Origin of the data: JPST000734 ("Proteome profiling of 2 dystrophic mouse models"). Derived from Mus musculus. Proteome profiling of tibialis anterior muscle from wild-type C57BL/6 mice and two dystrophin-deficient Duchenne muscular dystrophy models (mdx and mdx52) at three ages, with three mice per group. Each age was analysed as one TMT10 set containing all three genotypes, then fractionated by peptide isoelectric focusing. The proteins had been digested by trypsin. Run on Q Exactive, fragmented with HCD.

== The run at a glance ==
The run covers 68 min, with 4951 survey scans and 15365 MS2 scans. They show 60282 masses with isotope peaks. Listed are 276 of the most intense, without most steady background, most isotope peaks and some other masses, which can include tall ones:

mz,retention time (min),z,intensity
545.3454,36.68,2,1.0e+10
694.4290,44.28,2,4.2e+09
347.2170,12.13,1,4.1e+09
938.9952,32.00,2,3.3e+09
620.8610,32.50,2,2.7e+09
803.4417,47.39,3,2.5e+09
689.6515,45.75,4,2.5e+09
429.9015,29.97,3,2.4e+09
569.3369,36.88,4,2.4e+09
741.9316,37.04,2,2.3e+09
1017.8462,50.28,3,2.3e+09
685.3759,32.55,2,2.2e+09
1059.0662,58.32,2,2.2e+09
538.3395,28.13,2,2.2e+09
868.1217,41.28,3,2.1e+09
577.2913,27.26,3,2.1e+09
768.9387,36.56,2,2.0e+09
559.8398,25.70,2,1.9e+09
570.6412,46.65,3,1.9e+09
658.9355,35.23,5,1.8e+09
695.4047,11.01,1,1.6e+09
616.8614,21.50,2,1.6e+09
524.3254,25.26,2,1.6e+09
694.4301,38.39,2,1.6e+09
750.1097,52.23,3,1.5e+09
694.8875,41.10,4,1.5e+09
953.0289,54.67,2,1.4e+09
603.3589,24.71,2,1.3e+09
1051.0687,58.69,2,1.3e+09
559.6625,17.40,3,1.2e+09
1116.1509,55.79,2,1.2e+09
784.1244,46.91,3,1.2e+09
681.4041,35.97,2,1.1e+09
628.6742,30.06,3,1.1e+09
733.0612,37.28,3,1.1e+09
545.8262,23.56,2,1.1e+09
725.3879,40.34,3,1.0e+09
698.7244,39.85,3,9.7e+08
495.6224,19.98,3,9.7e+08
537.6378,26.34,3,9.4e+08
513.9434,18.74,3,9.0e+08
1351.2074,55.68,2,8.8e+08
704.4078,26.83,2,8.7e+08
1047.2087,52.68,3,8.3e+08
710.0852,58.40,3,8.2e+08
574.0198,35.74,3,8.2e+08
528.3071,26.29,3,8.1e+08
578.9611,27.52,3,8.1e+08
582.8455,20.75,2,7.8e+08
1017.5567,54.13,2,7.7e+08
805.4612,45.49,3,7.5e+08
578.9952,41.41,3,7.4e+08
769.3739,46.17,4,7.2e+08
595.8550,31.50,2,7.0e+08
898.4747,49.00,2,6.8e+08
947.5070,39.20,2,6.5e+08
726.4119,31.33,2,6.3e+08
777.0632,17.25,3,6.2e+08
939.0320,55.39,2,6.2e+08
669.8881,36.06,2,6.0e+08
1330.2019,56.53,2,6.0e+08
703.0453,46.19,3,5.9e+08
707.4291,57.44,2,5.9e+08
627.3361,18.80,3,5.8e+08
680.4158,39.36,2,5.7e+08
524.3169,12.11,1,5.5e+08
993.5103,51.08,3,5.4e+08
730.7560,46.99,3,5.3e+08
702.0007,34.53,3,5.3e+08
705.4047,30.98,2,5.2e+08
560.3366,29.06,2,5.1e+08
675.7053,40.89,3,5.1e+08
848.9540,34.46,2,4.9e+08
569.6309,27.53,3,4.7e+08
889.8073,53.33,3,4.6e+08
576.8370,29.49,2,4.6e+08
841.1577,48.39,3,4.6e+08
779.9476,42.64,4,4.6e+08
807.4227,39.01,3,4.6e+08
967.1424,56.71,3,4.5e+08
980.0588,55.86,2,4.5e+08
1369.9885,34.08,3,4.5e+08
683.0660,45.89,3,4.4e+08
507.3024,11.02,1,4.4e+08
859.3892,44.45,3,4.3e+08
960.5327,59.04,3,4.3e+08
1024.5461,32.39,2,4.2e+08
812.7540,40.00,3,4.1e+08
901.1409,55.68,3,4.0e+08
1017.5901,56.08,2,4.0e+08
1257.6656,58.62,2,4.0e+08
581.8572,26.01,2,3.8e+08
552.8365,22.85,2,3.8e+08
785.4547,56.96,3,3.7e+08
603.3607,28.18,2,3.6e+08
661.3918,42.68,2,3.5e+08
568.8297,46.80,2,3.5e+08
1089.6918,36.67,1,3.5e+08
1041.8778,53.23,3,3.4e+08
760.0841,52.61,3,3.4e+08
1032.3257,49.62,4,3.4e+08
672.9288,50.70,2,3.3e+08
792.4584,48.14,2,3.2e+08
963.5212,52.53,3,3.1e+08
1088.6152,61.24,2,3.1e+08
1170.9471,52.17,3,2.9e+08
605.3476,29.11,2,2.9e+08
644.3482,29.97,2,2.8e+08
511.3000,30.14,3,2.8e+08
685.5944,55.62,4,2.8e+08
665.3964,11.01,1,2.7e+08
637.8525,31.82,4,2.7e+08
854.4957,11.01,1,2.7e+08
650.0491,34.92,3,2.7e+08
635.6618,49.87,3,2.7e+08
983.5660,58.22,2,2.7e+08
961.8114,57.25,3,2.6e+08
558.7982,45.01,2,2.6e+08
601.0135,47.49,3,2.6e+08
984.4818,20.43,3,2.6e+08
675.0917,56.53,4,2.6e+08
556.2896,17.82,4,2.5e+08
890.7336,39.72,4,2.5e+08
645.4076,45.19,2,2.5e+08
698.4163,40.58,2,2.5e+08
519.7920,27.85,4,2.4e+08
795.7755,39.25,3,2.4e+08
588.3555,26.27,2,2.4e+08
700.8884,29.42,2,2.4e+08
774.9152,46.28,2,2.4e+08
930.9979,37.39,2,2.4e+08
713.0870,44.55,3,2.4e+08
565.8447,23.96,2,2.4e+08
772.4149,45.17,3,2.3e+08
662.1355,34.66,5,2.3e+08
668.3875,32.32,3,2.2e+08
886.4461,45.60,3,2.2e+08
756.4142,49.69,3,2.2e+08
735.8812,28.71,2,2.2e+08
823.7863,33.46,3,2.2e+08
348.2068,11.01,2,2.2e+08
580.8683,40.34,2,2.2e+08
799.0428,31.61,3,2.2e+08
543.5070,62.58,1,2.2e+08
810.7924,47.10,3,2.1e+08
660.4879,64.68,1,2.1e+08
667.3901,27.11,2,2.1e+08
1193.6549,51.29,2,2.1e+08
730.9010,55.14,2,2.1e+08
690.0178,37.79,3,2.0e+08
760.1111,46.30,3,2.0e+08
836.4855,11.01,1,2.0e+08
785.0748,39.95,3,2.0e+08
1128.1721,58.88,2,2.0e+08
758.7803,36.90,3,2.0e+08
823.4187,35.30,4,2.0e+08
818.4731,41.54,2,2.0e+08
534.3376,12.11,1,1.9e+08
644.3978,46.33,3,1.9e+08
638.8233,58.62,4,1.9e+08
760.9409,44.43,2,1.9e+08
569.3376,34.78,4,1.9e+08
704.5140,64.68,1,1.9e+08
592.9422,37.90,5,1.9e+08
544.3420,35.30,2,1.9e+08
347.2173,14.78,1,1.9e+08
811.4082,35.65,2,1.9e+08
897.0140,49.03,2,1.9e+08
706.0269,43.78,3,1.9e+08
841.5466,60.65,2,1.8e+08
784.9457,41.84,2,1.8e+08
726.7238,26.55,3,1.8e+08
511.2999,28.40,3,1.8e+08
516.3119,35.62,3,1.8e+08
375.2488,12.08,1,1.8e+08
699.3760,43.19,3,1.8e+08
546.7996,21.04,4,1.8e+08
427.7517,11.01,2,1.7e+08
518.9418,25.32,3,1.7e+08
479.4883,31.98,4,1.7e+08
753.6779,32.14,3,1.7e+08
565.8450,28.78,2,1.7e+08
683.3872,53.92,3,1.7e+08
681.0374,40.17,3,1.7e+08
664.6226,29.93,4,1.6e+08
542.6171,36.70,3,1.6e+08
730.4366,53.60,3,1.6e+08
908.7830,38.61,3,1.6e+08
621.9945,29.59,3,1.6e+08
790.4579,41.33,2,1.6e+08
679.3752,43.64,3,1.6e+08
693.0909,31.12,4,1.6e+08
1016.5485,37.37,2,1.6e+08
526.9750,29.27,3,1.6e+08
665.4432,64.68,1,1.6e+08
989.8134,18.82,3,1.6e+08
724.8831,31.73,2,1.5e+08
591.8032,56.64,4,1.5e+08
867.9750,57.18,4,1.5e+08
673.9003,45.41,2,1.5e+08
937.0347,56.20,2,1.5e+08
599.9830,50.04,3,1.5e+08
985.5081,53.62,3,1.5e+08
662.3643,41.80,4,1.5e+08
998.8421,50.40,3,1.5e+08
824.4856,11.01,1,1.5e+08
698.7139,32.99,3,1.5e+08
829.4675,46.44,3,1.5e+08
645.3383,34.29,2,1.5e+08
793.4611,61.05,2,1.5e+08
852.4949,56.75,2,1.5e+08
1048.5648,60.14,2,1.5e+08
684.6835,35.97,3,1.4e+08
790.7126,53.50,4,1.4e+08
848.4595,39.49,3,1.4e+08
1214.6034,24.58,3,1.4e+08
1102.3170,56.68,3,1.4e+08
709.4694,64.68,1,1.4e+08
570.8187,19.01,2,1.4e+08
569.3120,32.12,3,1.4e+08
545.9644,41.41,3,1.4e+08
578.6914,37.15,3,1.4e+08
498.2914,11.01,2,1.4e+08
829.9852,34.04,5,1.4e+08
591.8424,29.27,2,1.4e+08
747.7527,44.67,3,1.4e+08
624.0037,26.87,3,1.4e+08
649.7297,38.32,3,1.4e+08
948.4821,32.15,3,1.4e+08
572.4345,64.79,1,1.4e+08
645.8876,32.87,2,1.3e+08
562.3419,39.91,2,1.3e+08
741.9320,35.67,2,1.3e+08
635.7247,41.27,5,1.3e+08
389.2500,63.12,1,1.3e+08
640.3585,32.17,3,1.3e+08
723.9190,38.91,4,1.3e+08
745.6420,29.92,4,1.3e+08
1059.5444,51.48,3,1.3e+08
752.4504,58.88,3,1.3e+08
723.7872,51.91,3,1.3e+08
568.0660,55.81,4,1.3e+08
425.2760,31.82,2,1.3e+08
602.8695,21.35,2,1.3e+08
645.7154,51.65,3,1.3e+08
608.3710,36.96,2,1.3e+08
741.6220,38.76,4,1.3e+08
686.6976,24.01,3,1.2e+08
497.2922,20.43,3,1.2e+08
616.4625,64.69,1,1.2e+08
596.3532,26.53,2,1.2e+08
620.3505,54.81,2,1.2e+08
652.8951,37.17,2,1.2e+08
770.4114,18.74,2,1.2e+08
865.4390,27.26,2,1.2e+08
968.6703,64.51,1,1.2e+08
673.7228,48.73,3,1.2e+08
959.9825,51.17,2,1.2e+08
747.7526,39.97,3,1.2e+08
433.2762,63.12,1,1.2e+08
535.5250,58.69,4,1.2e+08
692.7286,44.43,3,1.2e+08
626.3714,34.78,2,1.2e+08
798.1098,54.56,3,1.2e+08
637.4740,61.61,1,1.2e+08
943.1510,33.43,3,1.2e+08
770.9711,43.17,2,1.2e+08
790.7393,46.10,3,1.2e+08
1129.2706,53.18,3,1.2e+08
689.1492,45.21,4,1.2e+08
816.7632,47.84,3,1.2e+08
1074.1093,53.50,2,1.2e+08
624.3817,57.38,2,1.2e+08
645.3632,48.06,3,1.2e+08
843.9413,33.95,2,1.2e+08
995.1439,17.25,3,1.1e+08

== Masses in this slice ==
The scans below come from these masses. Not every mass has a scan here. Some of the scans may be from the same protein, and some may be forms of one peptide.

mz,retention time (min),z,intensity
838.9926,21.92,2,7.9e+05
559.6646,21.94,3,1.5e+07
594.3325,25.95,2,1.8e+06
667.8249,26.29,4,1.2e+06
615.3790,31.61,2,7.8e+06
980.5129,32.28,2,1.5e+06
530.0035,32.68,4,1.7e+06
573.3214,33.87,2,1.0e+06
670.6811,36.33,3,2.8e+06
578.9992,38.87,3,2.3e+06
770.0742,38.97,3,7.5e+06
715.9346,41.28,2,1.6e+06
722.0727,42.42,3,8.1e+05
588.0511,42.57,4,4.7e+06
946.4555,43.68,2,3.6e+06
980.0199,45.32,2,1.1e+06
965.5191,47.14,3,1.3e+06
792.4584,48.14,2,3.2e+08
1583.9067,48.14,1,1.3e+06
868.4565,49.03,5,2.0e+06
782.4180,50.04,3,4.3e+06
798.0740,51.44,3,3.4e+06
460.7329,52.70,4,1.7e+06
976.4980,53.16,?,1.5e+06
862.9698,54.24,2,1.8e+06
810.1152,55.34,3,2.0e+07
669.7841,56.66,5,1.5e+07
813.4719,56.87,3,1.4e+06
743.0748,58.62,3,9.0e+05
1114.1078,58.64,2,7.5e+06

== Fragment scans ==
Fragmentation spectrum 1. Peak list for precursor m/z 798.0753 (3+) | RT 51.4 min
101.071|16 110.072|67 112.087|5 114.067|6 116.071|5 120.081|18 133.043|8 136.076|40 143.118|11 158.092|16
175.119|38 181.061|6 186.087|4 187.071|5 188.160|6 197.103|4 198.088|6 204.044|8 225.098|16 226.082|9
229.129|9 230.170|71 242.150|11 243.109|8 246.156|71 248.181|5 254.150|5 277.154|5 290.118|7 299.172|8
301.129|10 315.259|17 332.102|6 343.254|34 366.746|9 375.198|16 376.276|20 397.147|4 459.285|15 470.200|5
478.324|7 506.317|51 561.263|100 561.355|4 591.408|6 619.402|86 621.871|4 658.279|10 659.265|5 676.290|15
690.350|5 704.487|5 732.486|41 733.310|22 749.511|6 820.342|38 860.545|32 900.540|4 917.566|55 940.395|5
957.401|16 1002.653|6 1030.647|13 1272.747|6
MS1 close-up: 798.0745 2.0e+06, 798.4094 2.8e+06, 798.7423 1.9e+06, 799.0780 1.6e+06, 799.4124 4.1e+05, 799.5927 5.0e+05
Interpretation: (+229.16)-LYLLQGIQNYHSGN(+0.98)GEEAR, near certain, 99%
Identified fragments: 101.071 -> Q immonium; 110.072 -> H immonium; 112.087 -> R-NH3 immonium; 136.076 -> Y immonium; 158.092 -> y1-NH3; 175.119 -> y1; 186.087 -> internal-QG; 187.071 -> internal-GE; 197.103 -> internal-HS-CO; 225.098 -> internal-HS; 229.129 -> y2-NH3; 230.170 -> tag ion; 242.150 -> internal-LQ; 243.109 -> internal-QN; 246.156 -> y2; 277.154 -> internal-YL; 299.172 -> internal-LQG; 301.129 -> internal-YH; 315.259 -> a1; 343.254 -> b1; 375.198 -> y3; 397.147 -> internal-HSGN(+0.98); 470.200 -> y9-H2O++; 478.324 -> a2; 506.317 -> b2; 561.263 -> y5; 591.408 -> a3; 619.402 -> b3; 658.279 -> y6-H2O; 659.265 -> y6-NH3; 676.290 -> y6; 704.487 -> a4; 732.486 -> b4; 733.310 -> y7; 820.342 -> y8; 860.545 -> b5; 900.540 -> b6-NH3; 917.566 -> b6; 957.401 -> y9; 1002.653 -> a7; 1030.647 -> b7; 1272.747 -> b9

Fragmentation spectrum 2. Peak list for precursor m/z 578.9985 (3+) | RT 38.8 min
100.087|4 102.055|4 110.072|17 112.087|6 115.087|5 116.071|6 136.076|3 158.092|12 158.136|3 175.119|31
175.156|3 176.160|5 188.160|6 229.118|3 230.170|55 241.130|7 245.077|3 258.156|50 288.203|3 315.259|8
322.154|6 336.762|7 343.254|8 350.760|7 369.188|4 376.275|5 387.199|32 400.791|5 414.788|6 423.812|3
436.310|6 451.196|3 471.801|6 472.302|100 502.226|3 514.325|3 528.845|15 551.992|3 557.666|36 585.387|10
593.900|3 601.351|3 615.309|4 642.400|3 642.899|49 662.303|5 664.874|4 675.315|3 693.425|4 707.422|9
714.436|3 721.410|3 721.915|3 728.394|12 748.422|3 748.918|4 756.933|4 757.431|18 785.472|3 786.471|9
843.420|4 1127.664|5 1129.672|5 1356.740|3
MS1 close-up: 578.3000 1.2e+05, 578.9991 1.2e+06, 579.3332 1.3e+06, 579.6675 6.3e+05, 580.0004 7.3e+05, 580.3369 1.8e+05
Interpretation: (+229.16)-LK(+229.16)QDILDEM(+15.99)R, near certain, 99%
Identified fragments: 102.055 -> E immonium; 112.087 -> R-NH3 immonium; 158.092 -> y1-NH3; 175.119 -> y1; 230.170 -> tag ion; 258.156 -> y2-CH4SO; 315.259 -> a1; 322.154 -> y2; 343.254 -> b1; 350.760 -> b2++; 387.199 -> y3-CH4SO; 414.788 -> b3++; 451.196 -> y3; 472.302 -> b4++; 502.226 -> y4-CH4SO; 528.845 -> b5++; 557.666 -> prec-CH4SO+++; 585.387 -> b6++; 601.351 -> internal-K(+229.16)QD; 615.309 -> y5-CH4SO; 642.899 -> b7++; 707.422 -> b8++; 714.436 -> internal-K(+229.16)QDI; 728.394 -> y6-CH4SO; 843.420 -> y7-CH4SO

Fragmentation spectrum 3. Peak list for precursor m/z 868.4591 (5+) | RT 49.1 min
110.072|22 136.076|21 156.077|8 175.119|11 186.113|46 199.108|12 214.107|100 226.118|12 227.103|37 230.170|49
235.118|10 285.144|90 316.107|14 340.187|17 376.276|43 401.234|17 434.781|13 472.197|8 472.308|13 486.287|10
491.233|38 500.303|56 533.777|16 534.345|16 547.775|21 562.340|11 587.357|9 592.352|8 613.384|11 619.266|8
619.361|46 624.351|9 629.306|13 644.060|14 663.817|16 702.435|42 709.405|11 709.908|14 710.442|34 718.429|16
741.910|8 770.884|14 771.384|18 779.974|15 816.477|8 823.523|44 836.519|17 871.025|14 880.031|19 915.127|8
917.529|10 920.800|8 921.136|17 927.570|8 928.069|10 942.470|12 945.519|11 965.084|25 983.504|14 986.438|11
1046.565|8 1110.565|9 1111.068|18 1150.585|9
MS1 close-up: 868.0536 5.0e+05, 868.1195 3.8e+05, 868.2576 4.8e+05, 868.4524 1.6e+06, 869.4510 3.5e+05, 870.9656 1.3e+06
Interpretation: (+229.16)-NGVPLLPELYSVPPDRVDEEYQNPHTVDRVPM(+15.99)GK(+229.16) selected as M+3, toss-up, 45%; (+229.16)-NGVPLLPELYSVPPDRVDEEYQNPHTVDRVP(+15.99)MGK(+229.16) selected as M+3, long shot, 5%
Identified fragments, taking the likeliest candidate: 110.072 -> H immonium; 136.076 -> Y immonium; 230.170 -> tag ion; 376.276 -> y1; 401.234 -> b2; 472.308 -> a3; 500.303 -> b3; 592.352 -> y9-CH4SO++; 613.384 -> y4-CH4SO; 624.351 -> y9++; 710.442 -> b5; 823.523 -> b6

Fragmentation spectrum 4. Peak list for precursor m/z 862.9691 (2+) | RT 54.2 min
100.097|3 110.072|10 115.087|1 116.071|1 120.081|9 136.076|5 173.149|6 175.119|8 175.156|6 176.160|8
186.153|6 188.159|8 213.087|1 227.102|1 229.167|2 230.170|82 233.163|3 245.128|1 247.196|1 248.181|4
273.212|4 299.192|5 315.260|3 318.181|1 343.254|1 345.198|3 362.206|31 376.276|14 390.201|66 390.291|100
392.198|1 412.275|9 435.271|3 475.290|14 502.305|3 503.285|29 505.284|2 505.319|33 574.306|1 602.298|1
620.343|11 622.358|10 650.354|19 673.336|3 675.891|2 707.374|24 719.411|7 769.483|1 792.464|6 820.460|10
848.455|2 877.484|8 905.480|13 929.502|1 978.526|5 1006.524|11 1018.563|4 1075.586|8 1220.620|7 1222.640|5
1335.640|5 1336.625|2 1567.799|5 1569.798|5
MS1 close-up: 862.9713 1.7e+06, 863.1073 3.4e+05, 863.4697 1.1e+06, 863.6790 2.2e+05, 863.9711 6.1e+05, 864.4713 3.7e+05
Interpretation: unidentified

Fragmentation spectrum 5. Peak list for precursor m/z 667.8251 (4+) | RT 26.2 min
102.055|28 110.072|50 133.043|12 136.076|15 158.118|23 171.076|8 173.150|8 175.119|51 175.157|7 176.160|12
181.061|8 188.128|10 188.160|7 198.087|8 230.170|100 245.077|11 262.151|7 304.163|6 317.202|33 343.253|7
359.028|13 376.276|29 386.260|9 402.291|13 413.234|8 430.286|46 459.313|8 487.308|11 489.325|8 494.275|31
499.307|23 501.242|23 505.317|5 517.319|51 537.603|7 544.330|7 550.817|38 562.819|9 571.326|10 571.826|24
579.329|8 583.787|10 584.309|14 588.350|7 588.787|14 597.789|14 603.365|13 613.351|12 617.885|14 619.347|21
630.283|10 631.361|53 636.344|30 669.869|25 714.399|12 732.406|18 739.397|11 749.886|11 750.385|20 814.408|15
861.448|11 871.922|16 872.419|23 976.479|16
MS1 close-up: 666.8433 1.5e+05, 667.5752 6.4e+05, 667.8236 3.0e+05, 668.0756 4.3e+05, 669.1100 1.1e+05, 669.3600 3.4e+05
Interpretation: (+229.16)-SLSNTEDEC(+57.02)THLK(+229.16)EM(+15.99)NER selected as M+1, very likely, 95%
Identified fragments: 102.055 -> E immonium; 110.072 -> H immonium; 133.043 -> C(cam) immonium; 175.119 -> y1; 230.170 -> tag ion; 304.163 -> y2; 317.202 -> b1; 402.291 -> a2; 430.286 -> b2; 489.325 -> a3; 499.307 -> b3-H2O; 501.242 -> y4-CH4SO; 517.319 -> b3; 603.365 -> a4; 613.351 -> b4-H2O; 630.283 -> y5-CH4SO; 631.361 -> b4; 714.399 -> b5-H2O; 732.406 -> b5; 861.448 -> b6; 976.479 -> b7

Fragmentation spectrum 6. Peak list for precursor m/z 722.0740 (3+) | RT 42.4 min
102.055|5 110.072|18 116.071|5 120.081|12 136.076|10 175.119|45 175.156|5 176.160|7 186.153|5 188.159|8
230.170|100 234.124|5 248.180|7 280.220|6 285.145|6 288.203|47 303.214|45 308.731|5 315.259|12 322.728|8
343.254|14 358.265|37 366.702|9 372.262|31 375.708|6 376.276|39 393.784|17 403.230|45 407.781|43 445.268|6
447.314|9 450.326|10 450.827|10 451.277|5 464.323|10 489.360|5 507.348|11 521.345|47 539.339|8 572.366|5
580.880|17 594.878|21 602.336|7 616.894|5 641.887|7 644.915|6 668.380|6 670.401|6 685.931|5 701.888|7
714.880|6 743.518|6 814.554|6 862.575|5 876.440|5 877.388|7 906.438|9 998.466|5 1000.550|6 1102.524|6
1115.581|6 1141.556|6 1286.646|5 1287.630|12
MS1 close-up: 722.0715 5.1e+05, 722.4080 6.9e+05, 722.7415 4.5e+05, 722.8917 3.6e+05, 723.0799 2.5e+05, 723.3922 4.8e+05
Interpretation: (+229.16)-K(+229.16)GVAINFVTEEDK(+100.02)R, likely, 80%
Identified fragments: 102.055 -> E immonium; 120.081 -> F immonium; 175.119 -> y1; 230.170 -> tag ion; 322.728 -> b2++; 372.262 -> b3++; 403.230 -> y2; 407.781 -> b4++; 464.323 -> b5++; 521.345 -> b6++; 594.878 -> b7++; 685.931 -> b9-H2O++; 743.518 -> b3; 814.554 -> b4; 877.388 -> y6

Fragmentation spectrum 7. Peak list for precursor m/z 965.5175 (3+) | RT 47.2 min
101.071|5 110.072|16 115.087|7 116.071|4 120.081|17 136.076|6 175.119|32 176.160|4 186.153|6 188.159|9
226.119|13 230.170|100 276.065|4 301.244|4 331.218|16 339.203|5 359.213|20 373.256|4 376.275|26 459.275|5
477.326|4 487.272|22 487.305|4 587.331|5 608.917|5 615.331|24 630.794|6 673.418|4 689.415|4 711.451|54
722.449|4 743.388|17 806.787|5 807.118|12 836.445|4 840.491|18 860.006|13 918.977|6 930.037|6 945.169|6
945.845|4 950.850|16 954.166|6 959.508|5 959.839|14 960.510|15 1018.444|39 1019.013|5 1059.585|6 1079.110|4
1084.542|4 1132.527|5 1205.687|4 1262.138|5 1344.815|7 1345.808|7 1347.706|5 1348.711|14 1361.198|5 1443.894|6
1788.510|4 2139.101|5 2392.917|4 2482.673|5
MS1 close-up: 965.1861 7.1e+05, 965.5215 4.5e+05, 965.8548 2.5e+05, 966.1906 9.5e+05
Interpretation: (+229.16)-EQQQC(+57.02)DRQ(+0.98)FVFK(+229.16)EPQLVVR selected as M+1, likely, 70%; (+229.16)-EQQQC(+57.02)DRQFVFK(+229.16)EPQLVVR selected as M+2, long shot, 20%
Identified fragments, taking the likeliest candidate: 101.071 -> Q immonium; 120.081 -> F immonium; 175.119 -> y1; 226.119 -> internal-PQ; 230.170 -> tag ion; 276.065 -> internal-C(+57.02)D; 331.218 -> a1; 339.203 -> internal-PQL; 359.213 -> b1; 373.256 -> y3; 459.275 -> a2; 487.272 -> b2; 487.305 -> internal-K(+229.16)E; 587.331 -> a3; 615.331 -> b3; 711.451 -> y6; 722.449 -> y10++; 743.388 -> b4; 840.491 -> y7; 930.037 -> y13-NH3++; 959.508 -> prec-NH3+++; 959.839 -> prec-NH3+++ M+1; 1018.444 -> b6; 1019.013 -> b12-NH3++; 1344.815 -> y9; 1345.808 -> y9 M+1; 1443.894 -> y10

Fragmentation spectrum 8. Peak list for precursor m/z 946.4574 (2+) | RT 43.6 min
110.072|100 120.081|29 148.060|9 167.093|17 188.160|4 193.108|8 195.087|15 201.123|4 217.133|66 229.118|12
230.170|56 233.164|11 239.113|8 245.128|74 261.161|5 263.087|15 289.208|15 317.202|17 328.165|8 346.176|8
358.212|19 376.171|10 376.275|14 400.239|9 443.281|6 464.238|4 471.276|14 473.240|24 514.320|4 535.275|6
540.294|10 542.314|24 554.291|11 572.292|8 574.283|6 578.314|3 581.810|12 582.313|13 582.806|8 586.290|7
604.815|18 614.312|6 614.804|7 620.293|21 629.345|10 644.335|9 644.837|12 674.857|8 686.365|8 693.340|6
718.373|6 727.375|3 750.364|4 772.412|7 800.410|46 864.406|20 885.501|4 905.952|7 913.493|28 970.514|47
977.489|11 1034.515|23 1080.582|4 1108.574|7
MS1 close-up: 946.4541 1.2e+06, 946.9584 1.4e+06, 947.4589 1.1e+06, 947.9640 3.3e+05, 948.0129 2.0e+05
Interpretation: (+229.16)-SM(+15.99)AASGNLGHTPFLDE, near certain, 99%
Identified fragments: 110.072 -> H immonium; 120.081 -> F immonium; 148.060 -> y1; 230.170 -> tag ion; 263.087 -> y2; 289.208 -> a1; 317.202 -> b1; 328.165 -> internal-TPF-H2O; 346.176 -> internal-TPF; 358.212 -> internal-PFL; 376.171 -> y3; 400.239 -> b2-CH4SO; 464.238 -> b2; 471.276 -> b3-CH4SO; 473.240 -> internal-PFLD; 535.275 -> b3; 542.314 -> b4-CH4SO; 586.290 -> b10++; 620.293 -> y5; 629.345 -> b5-CH4SO; 686.365 -> b6-CH4SO; 693.340 -> b5; 750.364 -> b6; 800.410 -> b7-CH4SO; 864.406 -> b7; 913.493 -> b8-CH4SO; 970.514 -> b9-CH4SO; 977.489 -> b8; 1034.515 -> b9

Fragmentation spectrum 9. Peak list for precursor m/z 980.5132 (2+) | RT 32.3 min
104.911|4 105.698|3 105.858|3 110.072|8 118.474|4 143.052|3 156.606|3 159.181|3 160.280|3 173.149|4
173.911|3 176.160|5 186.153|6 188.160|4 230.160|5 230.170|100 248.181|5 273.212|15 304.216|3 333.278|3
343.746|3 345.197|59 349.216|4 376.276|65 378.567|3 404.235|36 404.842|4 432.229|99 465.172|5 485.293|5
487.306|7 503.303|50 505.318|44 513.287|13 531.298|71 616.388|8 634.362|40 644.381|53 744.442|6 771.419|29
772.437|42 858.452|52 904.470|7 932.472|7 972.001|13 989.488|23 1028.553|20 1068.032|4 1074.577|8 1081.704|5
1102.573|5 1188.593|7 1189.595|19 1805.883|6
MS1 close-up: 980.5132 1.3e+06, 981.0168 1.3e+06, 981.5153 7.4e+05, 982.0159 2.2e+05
Interpretation: (+229.16)-N(+0.98)SVLQC(+57.02)GISHEEK(+229.16), near certain, 99%
Identified fragments: 110.072 -> H immonium; 230.170 -> tag ion; 345.197 -> b1; 376.276 -> y1; 404.235 -> a2; 432.229 -> b2; 487.306 -> y2-H2O; 503.303 -> a3; 505.318 -> y2; 513.287 -> b3-H2O; 531.298 -> b3; 616.388 -> a4; 634.362 -> y3; 644.381 -> b4; 744.442 -> a5; 771.419 -> y4; 772.437 -> b5; 858.452 -> y5; 904.470 -> a6; 932.472 -> b6; 972.001 -> prec-NH3++; 989.488 -> b7; 1028.553 -> y7; 1074.577 -> a8; 1102.573 -> b8; 1188.593 -> y8; 1189.595 -> b9

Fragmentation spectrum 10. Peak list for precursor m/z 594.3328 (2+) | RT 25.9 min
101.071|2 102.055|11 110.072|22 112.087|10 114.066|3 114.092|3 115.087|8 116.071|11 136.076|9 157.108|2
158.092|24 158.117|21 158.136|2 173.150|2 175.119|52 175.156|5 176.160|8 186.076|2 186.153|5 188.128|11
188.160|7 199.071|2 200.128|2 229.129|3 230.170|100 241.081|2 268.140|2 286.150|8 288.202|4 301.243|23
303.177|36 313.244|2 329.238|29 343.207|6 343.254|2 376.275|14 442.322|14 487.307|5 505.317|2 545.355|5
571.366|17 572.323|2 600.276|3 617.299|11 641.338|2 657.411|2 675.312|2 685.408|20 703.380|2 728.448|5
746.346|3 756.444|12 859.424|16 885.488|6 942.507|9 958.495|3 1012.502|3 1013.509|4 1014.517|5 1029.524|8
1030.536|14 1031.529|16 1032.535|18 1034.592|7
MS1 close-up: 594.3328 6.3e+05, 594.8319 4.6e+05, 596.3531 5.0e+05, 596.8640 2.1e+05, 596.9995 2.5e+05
Interpretation: (+229.16)-VLENAEGAR, near certain, 99%
Identified fragments: 102.055 -> E immonium; 112.087 -> R-NH3 immonium; 157.108 -> y1-H2O; 158.092 -> y1-NH3; 175.119 -> y1; 229.129 -> y2-NH3; 230.170 -> tag ion; 286.150 -> y3-NH3; 301.243 -> a1; 303.177 -> y3; 329.238 -> b1; 442.322 -> b2; 571.366 -> b3; 600.276 -> y6-NH3; 617.299 -> y6; 657.411 -> a4; 685.408 -> b4; 728.448 -> a5; 746.346 -> y7; 756.444 -> b5; 859.424 -> y8; 885.488 -> b6; 942.507 -> b7

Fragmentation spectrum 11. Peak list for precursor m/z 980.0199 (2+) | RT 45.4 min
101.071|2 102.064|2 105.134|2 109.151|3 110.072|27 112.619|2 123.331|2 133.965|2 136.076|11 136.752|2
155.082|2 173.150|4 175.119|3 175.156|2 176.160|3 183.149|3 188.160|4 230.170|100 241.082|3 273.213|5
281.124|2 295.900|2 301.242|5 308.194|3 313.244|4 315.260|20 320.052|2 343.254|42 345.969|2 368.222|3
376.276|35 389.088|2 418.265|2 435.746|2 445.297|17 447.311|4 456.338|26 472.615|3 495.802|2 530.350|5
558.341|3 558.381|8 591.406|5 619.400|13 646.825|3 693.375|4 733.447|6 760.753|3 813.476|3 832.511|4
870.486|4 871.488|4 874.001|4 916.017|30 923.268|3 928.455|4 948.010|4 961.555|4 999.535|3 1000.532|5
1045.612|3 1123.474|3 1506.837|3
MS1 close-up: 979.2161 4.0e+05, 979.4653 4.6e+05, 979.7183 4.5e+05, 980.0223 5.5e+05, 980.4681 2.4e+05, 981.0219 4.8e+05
Interpretation: (+229.16)-LLYNVEM(+15.99)EQM(+15.99)AK(+229.16), near certain, 99%
Identified fragments: 101.071 -> Q immonium; 136.076 -> Y immonium; 230.170 -> tag ion; 315.260 -> a1; 343.254 -> b1; 376.276 -> y1; 447.311 -> y2; 456.338 -> b2; 530.350 -> y3-CH4SO; 591.406 -> a3; 619.400 -> b3; 733.447 -> b4; 832.511 -> b5; 961.555 -> b6

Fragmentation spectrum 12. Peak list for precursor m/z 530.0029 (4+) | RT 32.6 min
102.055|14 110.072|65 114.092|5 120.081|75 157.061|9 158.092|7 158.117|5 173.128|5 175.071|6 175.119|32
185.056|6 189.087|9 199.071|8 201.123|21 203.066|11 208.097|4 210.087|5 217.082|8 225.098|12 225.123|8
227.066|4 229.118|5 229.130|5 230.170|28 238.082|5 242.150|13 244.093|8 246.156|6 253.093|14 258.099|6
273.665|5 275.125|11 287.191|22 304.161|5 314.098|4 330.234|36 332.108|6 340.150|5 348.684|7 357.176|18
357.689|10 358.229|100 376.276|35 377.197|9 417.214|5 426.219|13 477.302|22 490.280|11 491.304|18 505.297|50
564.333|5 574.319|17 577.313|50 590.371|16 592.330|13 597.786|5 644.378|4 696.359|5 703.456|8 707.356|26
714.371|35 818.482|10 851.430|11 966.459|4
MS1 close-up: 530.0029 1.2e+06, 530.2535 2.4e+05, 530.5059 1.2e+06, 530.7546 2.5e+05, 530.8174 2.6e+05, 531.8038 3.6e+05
Interpretation: (+229.16)-GAFSDSEDIDHHSLMAR, near certain, 99%
Identified fragments: 102.055 -> E immonium; 110.072 -> H immonium; 120.081 -> F immonium; 158.092 -> y1-NH3; 173.128 -> internal-SL-CO; 175.071 -> internal-SD-CO; 175.119 -> y1; 185.056 -> internal-SD-H2O; 189.087 -> internal-SE-CO; 199.071 -> internal-SE-H2O; 201.123 -> internal-SL; 203.066 -> internal-SD; 217.082 -> internal-SE; 225.098 -> internal-HS; 229.118 -> internal-DI; 229.130 -> y2-NH3; 230.170 -> tag ion; 246.156 -> y2; 253.093 -> internal-DH; 275.125 -> internal-HH; 287.191 -> b1; 314.098 -> internal-DSE-H2O; 330.234 -> a2; 332.108 -> internal-DSE; 348.684 -> y6-H2O++; 357.689 -> y6++; 358.229 -> b2; 377.197 -> y3; 417.214 -> y7-H2O++; 426.219 -> y7++; 477.302 -> a3; 490.280 -> y4; 505.297 -> b3; 564.333 -> a4; 574.319 -> b4-H2O; 577.313 -> y5; 592.330 -> b4; 597.786 -> y10++; 696.359 -> y6-H2O; 707.356 -> b5; 714.371 -> y6; 851.430 -> y7; 966.459 -> y8

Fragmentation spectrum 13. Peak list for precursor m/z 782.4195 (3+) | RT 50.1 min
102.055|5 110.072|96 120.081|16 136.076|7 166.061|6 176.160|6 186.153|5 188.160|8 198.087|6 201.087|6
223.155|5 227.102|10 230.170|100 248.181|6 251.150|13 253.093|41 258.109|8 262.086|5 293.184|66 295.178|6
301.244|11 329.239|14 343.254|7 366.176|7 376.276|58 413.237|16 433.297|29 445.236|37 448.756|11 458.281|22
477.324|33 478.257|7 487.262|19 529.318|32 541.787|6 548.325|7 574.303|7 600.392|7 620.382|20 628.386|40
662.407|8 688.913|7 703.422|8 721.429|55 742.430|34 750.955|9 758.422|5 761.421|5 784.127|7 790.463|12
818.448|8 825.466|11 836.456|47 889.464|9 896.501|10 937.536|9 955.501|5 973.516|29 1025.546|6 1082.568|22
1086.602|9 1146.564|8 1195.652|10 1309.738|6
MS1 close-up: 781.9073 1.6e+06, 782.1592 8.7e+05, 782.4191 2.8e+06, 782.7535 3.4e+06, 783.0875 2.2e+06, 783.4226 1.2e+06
Interpretation: (+229.16)-VEAVNM(+15.99)AEGIIHDTE(+14.02)TK(+229.16), very likely, 90%
Identified fragments: 102.055 -> E immonium; 110.072 -> H immonium; 201.087 -> internal-EA; 223.155 -> internal-IH-CO; 230.170 -> tag ion; 251.150 -> internal-IH; 253.093 -> internal-HD; 258.109 -> internal-AEG; 262.086 -> internal-NM(+15.99); 301.244 -> a1; 329.239 -> b1; 366.176 -> internal-IHD; 376.276 -> y1; 413.237 -> internal-EGII; 458.281 -> b2; 477.324 -> y2; 478.257 -> y6-H2O++; 487.262 -> y6++; 529.318 -> b3; 600.392 -> a4; 620.382 -> y3; 628.386 -> b4; 703.422 -> y4-H2O; 721.429 -> y4; 742.430 -> b5; 818.448 -> y5-H2O; 825.466 -> b6-CH4SO; 836.456 -> y5; 889.464 -> b6; 896.501 -> b7-CH4SO; 955.501 -> y6-H2O; 973.516 -> y6; 1025.546 -> b8-CH4SO; 1082.568 -> b9-CH4SO; 1086.602 -> y7; 1146.564 -> b9; 1195.652 -> b10-CH4SO

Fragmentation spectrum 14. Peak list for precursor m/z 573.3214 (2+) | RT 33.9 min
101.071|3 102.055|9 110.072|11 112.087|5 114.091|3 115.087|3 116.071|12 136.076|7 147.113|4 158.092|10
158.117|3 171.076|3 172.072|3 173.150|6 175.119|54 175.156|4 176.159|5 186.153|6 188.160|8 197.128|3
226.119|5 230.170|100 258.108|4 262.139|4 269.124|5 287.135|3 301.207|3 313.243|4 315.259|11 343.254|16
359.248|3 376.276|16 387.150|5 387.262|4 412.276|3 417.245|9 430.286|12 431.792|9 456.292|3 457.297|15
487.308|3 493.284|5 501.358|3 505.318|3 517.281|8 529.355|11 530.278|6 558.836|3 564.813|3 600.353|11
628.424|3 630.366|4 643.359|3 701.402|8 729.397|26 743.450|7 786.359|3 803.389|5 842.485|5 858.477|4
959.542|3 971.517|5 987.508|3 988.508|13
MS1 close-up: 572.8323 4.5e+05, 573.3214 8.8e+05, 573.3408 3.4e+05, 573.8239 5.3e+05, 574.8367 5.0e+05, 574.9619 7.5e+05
Interpretation: (+229.16)-LQEELER, toss-up, 45%
Identified fragments: 101.071 -> Q immonium; 102.055 -> E immonium; 112.087 -> R-NH3 immonium; 158.092 -> y1-NH3; 175.119 -> y1; 230.170 -> tag ion; 287.135 -> y2-NH3; 315.259 -> a1; 343.254 -> b1; 387.150 -> internal-QEE; 417.245 -> y3; 564.813 -> prec-NH3++; 600.353 -> b3; 701.402 -> a4; 729.397 -> b4; 786.359 -> y6-NH3; 803.389 -> y6; 842.485 -> b5; 971.517 -> b6

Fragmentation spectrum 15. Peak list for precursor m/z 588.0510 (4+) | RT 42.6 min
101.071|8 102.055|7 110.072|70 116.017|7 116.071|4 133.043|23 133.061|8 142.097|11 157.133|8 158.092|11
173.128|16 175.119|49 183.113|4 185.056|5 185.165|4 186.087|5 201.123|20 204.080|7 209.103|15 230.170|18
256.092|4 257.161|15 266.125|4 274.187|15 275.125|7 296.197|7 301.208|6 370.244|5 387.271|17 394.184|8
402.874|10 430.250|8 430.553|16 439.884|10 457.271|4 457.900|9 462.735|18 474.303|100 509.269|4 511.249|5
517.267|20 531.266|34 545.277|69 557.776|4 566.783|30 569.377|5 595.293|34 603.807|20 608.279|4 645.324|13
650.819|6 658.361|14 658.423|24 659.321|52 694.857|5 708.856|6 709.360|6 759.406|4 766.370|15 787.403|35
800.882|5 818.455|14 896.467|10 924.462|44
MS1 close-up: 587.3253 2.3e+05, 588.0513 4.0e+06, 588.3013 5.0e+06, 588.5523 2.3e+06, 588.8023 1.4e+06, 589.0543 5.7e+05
Interpretation: (+229.16)-AEDIEHHAGQVDC(+57.02)ALSLVR, near certain, 99%
Identified fragments: 101.071 -> Q immonium; 102.055 -> E immonium; 110.072 -> H immonium; 133.043 -> C(cam) immonium; 158.092 -> y1-NH3; 173.128 -> internal-LS-CO; 175.119 -> y1; 183.113 -> internal-LS-H2O; 186.087 -> internal-GQ; 201.123 -> internal-LS; 209.103 -> internal-HA; 230.170 -> tag ion; 257.161 -> y2-NH3; 266.125 -> internal-HAG; 274.187 -> y2; 275.125 -> internal-HH; 301.208 -> b1; 370.244 -> y3-NH3; 387.271 -> y3; 394.184 -> internal-HAGQ; 430.250 -> b2; 439.884 -> b10+++; 462.735 -> b6++; 474.303 -> y4; 511.249 -> b12+++; 531.266 -> b7++; 545.277 -> b3; 557.776 -> b8-H2O++; 566.783 -> b8++; 569.377 -> y5-H2O; 595.293 -> b9++; 658.361 -> b4; 658.423 -> y6; 659.321 -> b10++; 708.856 -> b11++; 709.360 -> b11++ M+1; 759.406 -> a5; 766.370 -> b12++; 787.403 -> b5; 818.455 -> y7; 896.467 -> a6; 924.462 -> b6

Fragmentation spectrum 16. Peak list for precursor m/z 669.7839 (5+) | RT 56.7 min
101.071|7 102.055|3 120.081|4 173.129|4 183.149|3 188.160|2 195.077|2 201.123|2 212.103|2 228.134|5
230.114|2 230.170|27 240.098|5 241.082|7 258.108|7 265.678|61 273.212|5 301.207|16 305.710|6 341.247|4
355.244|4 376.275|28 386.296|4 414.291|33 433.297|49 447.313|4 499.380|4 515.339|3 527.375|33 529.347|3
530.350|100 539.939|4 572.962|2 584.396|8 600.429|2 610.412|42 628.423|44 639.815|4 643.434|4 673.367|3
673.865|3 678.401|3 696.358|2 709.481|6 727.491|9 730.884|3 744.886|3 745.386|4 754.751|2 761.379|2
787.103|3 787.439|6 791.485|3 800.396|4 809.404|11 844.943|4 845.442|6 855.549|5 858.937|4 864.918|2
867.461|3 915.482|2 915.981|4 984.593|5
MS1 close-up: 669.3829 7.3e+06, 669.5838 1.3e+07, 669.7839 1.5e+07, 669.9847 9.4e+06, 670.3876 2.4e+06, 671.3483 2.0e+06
Interpretation: (+229.16)-AITALQDQC(+57.02)LNMQEK(+229.16)VK(+229.16)NHGK(+229.16) selected as M+2, toss-up, 55%; (+229.16)-AITLAQDQC(+57.02)LNMQEK(+229.16)VK(+229.16)NHGK(+229.16) selected as M+2, long shot, 5%
Identified fragments, taking the likeliest candidate: 101.071 -> Q immonium; 102.055 -> E immonium; 230.170 -> tag ion; 273.212 -> a1; 301.207 -> b1; 376.275 -> y1; 386.296 -> a2; 414.291 -> b2; 433.297 -> y2; 515.339 -> b3

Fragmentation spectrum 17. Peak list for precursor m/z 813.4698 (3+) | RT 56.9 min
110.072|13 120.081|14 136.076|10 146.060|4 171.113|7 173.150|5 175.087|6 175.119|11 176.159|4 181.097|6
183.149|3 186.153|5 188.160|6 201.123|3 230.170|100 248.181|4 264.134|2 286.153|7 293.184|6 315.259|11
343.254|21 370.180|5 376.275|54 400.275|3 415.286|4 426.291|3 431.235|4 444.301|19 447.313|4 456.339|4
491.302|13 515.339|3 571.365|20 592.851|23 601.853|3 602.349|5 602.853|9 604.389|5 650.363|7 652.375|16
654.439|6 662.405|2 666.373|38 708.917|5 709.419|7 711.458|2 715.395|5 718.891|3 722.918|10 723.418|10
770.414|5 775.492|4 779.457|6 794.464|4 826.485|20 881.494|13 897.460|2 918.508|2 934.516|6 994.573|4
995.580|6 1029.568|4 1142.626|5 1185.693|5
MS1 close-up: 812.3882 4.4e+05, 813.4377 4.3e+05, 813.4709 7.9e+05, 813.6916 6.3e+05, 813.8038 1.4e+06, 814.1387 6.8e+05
Interpretation: (+229.16)-ILDK(+229.16)C(+57.02)NEIISW(+3.99)LDK(+229.16), very likely, 90%
Identified fragments: 230.170 -> tag ion; 315.259 -> a1; 343.254 -> b1; 376.275 -> y1; 456.339 -> b2; 491.302 -> y2; 571.365 -> b3; 592.851 -> b6-H2O++; 601.853 -> b6++; 604.389 -> y3; 666.373 -> b7++; 722.918 -> b8++; 723.418 -> b8++ M+1; 779.457 -> b9++; 794.464 -> y4; 881.494 -> y5; 934.516 -> y11++; 994.573 -> y6

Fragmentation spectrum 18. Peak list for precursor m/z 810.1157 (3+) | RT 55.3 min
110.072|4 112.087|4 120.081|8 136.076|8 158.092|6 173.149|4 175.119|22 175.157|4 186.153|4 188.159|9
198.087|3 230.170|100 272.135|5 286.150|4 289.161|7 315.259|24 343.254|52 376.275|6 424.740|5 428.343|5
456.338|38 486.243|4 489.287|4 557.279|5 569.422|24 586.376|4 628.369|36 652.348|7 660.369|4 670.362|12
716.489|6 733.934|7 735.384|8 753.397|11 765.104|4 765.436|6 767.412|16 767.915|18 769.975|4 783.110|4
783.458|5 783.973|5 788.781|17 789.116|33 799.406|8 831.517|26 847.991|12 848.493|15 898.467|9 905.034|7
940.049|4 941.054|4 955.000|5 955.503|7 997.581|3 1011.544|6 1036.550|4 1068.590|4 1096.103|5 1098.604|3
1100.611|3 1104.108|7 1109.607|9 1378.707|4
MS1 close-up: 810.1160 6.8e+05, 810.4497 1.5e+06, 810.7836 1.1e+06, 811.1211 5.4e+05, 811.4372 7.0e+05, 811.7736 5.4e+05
Interpretation: (+229.16)-LLLFDYDK(+229.16)VELANM(+15.99)NR, near certain, 99%
Identified fragments: 112.087 -> R-NH3 immonium; 120.081 -> F immonium; 136.076 -> Y immonium; 158.092 -> y1-NH3; 175.119 -> y1; 230.170 -> tag ion; 272.135 -> y2-NH3; 289.161 -> y2; 315.259 -> a1; 343.254 -> b1; 428.343 -> a2; 456.338 -> b2; 486.243 -> y4-CH4SO; 557.279 -> y5-CH4SO; 569.422 -> b3; 586.376 -> internal-K(+229.16)VE; 628.369 -> y9-CH4SO++; 660.369 -> y9++; 670.362 -> y6-CH4SO; 716.489 -> b4; 733.934 -> b8++; 767.412 -> y11-CH4SO++; 767.915 -> y11-CH4SO++ M+1; 788.781 -> prec-CH4SO+++; 789.116 -> prec-CH4SO+++ M+1; 799.406 -> y11++; 831.517 -> b5; 847.991 -> b10++; 848.493 -> b10++ M+1; 898.467 -> y8-CH4SO; 940.049 -> b12++; 1109.607 -> b7

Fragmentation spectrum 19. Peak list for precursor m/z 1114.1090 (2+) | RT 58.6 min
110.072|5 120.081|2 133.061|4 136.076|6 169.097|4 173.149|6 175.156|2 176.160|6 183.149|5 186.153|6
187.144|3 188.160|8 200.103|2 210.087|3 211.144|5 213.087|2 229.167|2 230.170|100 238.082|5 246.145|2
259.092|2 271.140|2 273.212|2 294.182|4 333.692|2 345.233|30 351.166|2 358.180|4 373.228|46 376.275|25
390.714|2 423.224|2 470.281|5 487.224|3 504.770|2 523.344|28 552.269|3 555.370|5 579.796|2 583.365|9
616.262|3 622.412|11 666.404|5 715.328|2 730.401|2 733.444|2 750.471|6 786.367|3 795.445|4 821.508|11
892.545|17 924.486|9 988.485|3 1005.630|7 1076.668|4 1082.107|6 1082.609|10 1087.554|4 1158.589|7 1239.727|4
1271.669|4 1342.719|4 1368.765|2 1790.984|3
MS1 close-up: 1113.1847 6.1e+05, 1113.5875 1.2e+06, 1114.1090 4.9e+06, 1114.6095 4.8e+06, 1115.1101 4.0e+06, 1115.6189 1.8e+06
Interpretation: (+229.16)-E(+14.02)PLM(+15.99)EEYAIAAQVFK(+229.16), very likely, 90%
Identified fragments: 120.081 -> F immonium; 136.076 -> Y immonium; 183.149 -> internal-PL-CO; 200.103 -> internal-AQ; 211.144 -> internal-PL; 230.170 -> tag ion; 259.092 -> internal-EE; 271.140 -> internal-AAQ; 345.233 -> a1; 358.180 -> internal-PLM(+15.99); 373.228 -> b1; 376.275 -> y1; 470.281 -> b2; 487.224 -> internal-PLM(+15.99)E; 523.344 -> y2; 555.370 -> a3; 583.365 -> b3; 616.262 -> internal-PLM(+15.99)EE; 622.412 -> y3; 666.404 -> b4-CH4SO; 730.401 -> b4; 733.444 -> y4-NH3; 750.471 -> y4; 795.445 -> b5-CH4SO; 821.508 -> y5; 892.545 -> y6; 924.486 -> b6-CH4SO; 988.485 -> b6; 1005.630 -> y7; 1076.668 -> y8; 1082.107 -> prec-CH4SO++; 1082.609 -> prec-CH4SO++ M+1; 1087.554 -> b7-CH4SO; 1158.589 -> b8-CH4SO; 1239.727 -> y9; 1271.669 -> b9-CH4SO; 1368.765 -> y10; 1790.984 -> y14-CH4SO

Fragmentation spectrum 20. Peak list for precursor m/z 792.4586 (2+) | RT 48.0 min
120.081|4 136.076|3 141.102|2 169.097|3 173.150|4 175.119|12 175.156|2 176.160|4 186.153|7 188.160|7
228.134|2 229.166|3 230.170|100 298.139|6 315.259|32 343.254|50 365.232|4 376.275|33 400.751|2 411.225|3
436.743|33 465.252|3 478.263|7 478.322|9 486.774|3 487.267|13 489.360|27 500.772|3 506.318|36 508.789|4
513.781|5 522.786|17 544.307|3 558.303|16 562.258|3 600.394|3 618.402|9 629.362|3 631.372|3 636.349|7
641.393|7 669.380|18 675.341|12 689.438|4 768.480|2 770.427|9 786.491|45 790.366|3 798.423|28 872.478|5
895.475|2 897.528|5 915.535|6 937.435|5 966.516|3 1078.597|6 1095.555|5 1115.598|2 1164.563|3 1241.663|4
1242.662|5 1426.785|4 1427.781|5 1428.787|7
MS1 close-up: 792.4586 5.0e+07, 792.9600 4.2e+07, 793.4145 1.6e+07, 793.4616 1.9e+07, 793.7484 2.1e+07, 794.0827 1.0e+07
Interpretation: (+229.16)-LYYEPAELK(+229.16), near certain, 99%
Identified fragments: 136.076 -> Y immonium; 141.102 -> internal-PA-CO; 169.097 -> internal-PA; 230.170 -> tag ion; 298.139 -> internal-EPA; 315.259 -> a1; 343.254 -> b1; 376.275 -> y1; 411.225 -> internal-PAEL; 478.322 -> a2; 489.360 -> y2; 506.318 -> b2; 600.394 -> y3-H2O; 618.402 -> y3; 669.380 -> b3; 689.438 -> y4; 768.480 -> y5-H2O; 770.427 -> a4; 786.491 -> y5; 798.423 -> b4; 895.475 -> b5; 897.528 -> y6-H2O; 915.535 -> y6; 966.516 -> b6; 1078.597 -> y7; 1095.555 -> b7; 1241.663 -> y8; 1242.662 -> y8 M+1

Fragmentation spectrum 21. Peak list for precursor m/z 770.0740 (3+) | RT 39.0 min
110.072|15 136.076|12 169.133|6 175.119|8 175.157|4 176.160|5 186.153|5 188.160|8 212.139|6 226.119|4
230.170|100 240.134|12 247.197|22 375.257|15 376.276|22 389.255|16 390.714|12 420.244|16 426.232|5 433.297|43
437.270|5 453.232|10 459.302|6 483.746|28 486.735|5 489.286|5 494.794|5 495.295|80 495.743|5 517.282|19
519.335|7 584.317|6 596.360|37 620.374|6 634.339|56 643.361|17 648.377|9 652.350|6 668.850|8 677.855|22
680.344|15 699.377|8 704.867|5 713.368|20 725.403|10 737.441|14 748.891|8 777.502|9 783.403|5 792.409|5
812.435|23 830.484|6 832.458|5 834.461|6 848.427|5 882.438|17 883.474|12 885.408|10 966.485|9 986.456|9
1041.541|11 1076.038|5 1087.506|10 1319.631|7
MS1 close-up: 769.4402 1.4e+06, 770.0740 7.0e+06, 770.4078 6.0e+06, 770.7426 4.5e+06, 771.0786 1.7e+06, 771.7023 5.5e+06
Interpretation: (+229.16)-W(+3.99)K(+229.16)PDYDSAASEYGK(+229.16), very likely, 90%
Identified fragments: 136.076 -> Y immonium; 230.170 -> tag ion; 376.276 -> y1; 389.255 -> b2++; 420.244 -> b1; 433.297 -> y2; 495.295 -> b4++; 596.360 -> y3; 634.339 -> b6++; 668.850 -> b7-H2O++; 677.855 -> b7++; 704.867 -> b8-NH3++; 713.368 -> b8++; 725.403 -> y4; 748.891 -> b9++; 777.502 -> b2; 783.403 -> b10-H2O++; 792.409 -> b10++; 812.435 -> y5; 883.474 -> y6; 1041.541 -> y8; 1319.631 -> y10

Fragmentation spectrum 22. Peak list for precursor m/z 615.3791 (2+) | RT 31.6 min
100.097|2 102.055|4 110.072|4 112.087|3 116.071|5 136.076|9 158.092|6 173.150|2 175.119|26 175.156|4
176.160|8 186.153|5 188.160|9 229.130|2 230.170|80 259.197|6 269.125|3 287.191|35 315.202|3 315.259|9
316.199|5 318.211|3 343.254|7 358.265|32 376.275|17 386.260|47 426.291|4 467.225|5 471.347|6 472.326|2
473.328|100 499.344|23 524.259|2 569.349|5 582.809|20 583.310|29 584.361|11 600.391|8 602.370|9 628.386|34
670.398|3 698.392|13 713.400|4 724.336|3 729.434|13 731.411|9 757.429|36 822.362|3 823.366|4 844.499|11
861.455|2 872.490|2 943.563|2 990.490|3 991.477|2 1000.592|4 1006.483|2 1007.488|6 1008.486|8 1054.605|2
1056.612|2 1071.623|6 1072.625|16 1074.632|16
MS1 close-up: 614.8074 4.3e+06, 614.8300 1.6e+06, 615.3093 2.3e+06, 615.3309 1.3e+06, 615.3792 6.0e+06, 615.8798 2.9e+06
Interpretation: (+229.16)-GVIEEPK(+229.16), near certain, 99%
Identified fragments: 102.055 -> E immonium; 230.170 -> tag ion; 259.197 -> a1; 287.191 -> b1; 358.265 -> a2; 376.275 -> y1; 386.260 -> b2; 471.347 -> a3; 473.328 -> y2; 499.344 -> b3; 584.361 -> y3-H2O; 600.391 -> a4; 602.370 -> y3; 628.386 -> b4; 713.400 -> y4-H2O; 729.434 -> a5; 731.411 -> y4; 757.429 -> b5; 844.499 -> y5; 943.563 -> y6

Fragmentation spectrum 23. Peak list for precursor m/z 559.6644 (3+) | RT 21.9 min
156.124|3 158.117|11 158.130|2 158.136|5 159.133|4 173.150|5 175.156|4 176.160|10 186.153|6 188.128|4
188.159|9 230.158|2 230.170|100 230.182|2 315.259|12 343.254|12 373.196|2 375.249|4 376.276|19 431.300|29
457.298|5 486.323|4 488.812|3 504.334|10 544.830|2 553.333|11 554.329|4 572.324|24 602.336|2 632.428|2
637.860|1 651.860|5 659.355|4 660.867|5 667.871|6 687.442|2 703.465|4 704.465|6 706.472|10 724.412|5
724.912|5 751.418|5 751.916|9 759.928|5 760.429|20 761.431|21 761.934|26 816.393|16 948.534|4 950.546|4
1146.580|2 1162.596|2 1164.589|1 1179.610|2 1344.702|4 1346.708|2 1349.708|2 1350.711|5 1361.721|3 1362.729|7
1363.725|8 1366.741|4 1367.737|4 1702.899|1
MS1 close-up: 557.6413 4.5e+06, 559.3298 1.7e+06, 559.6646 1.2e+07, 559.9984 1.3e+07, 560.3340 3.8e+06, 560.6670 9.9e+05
Interpretation: (+229.16)-INDEDK(+229.16)QK(+229.16), near certain, 99%
Identified fragments: 230.170 -> tag ion; 315.259 -> a1; 343.254 -> b1; 376.276 -> y1; 431.300 -> y3++; 457.298 -> b2; 486.323 -> y2-H2O; 488.812 -> y4++; 504.334 -> y2; 553.333 -> y5++; 572.324 -> b3; 602.336 -> y6-NH3++; 659.355 -> y7-NH3++; 667.871 -> y7++; 816.393 -> b5

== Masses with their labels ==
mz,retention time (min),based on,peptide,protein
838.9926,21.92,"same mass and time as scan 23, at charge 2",(+229.16)-INDEDK(+229.16)QK(+229.16),Hspa8
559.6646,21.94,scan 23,(+229.16)-INDEDK(+229.16)QK(+229.16),Hspa8
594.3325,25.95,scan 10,(+229.16)-VLENAEGAR,Hspa9
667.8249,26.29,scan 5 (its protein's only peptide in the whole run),(+229.16)-SLSNTEDEC(+57.02)THLK(+229.16)EM(+15.99)NER selected as M+1,Slmap (rests on one peptide)
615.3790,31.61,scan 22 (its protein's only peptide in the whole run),(+229.16)-GVIEEPK(+229.16),Gid8 (rests on one peptide)
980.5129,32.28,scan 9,(+229.16)-N(+0.98)SVLQC(+57.02)GISHEEK(+229.16),Ampd1
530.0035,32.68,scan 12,(+229.16)-GAFSDSEDIDHHSLMAR,Ttn
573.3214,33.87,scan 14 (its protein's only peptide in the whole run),(+229.16)-LQEELER (only a guess),"Bsn (or a close relative), if the peptide is right (rests on one peptide)"
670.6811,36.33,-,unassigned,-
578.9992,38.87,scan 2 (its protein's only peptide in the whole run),(+229.16)-LK(+229.16)QDILDEM(+15.99)R,Enah (rests on one peptide)
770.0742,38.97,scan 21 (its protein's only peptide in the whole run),(+229.16)-W(+3.99)K(+229.16)PDYDSAASEYGK(+229.16),Napg (rests on one peptide)
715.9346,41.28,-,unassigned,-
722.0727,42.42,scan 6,(+229.16)-K(+229.16)GVAINFVTEEDK(+100.02)R (uncertain),"Eif4a2, if the peptide is right"
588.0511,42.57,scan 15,(+229.16)-AEDIEHHAGQVDC(+57.02)ALSLVR,Nbas
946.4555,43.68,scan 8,(+229.16)-SM(+15.99)AASGNLGHTPFLDE,Uqcrc2
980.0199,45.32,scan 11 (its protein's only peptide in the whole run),(+229.16)-LLYNVEM(+15.99)EQM(+15.99)AK(+229.16),Arfgef2 (rests on one peptide)
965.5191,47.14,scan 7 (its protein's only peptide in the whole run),(+229.16)-EQQQC(+57.02)DRQ(+0.98)FVFK(+229.16)EPQLVVR selected as M+1 (uncertain),Alkbh3 (rests on one peptide)
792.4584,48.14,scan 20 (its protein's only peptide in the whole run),(+229.16)-LYYEPAELK(+229.16),Phka1 (rests on one peptide)
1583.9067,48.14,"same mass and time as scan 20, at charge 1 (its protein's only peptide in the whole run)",(+229.16)-LYYEPAELK(+229.16),Phka1 (rests on one peptide)
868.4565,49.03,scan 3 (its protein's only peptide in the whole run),(+229.16)-NGVPLLPELYSVPPDRVDEEYQNPHTVDRVPM(+15.99)GK(+229.16) selected as M+3 (only a guess),"Phka1, if the peptide is right (rests on one peptide)"
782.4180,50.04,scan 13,(+229.16)-VEAVNM(+15.99)AEGIIHDTE(+14.02)TK(+229.16),Hspa9
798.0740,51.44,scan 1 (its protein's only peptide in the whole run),(+229.16)-LYLLQGIQNYHSGN(+0.98)GEEAR,Nub1 (rests on one peptide)
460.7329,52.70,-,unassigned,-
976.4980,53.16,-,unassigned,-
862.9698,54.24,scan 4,unassigned,-
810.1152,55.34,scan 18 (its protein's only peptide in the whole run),(+229.16)-LLLFDYDK(+229.16)VELANM(+15.99)NR,Uba5 (rests on one peptide)
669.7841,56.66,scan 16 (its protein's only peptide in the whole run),(+229.16)-AITALQDQC(+57.02)LNMQEK(+229.16)VK(+229.16)NHGK(+229.16) selected as M+2 (uncertain),"Syne1, if the peptide is right (rests on one peptide)"
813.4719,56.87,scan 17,(+229.16)-ILDK(+229.16)C(+57.02)NEIISW(+3.99)LDK(+229.16),Hspa8
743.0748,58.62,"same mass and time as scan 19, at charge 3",(+229.16)-E(+14.02)PLM(+15.99)EEYAIAAQVFK(+229.16),Ampd1
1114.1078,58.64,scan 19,(+229.16)-E(+14.02)PLM(+15.99)EEYAIAAQVFK(+229.16),Ampd1

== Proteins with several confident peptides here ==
- Scans 9 and 19: 2 peptides of AMP deaminase 1 (Ampd1, Q3V1D3). These scans cover residues 657-671 and 683-695 of its 745 residues.
- Scans 10 and 13: 2 peptides of Stress-70 protein, mitochondrial (Hspa9, P38647). These scans cover residues 77-85 and 579-595 of its 679 residues.
- Scans 17 and 23: 2 peptides of Heat shock cognate 71 kDa protein (Hspa8, P63017). These scans cover residues 562-583 of its 646 residues.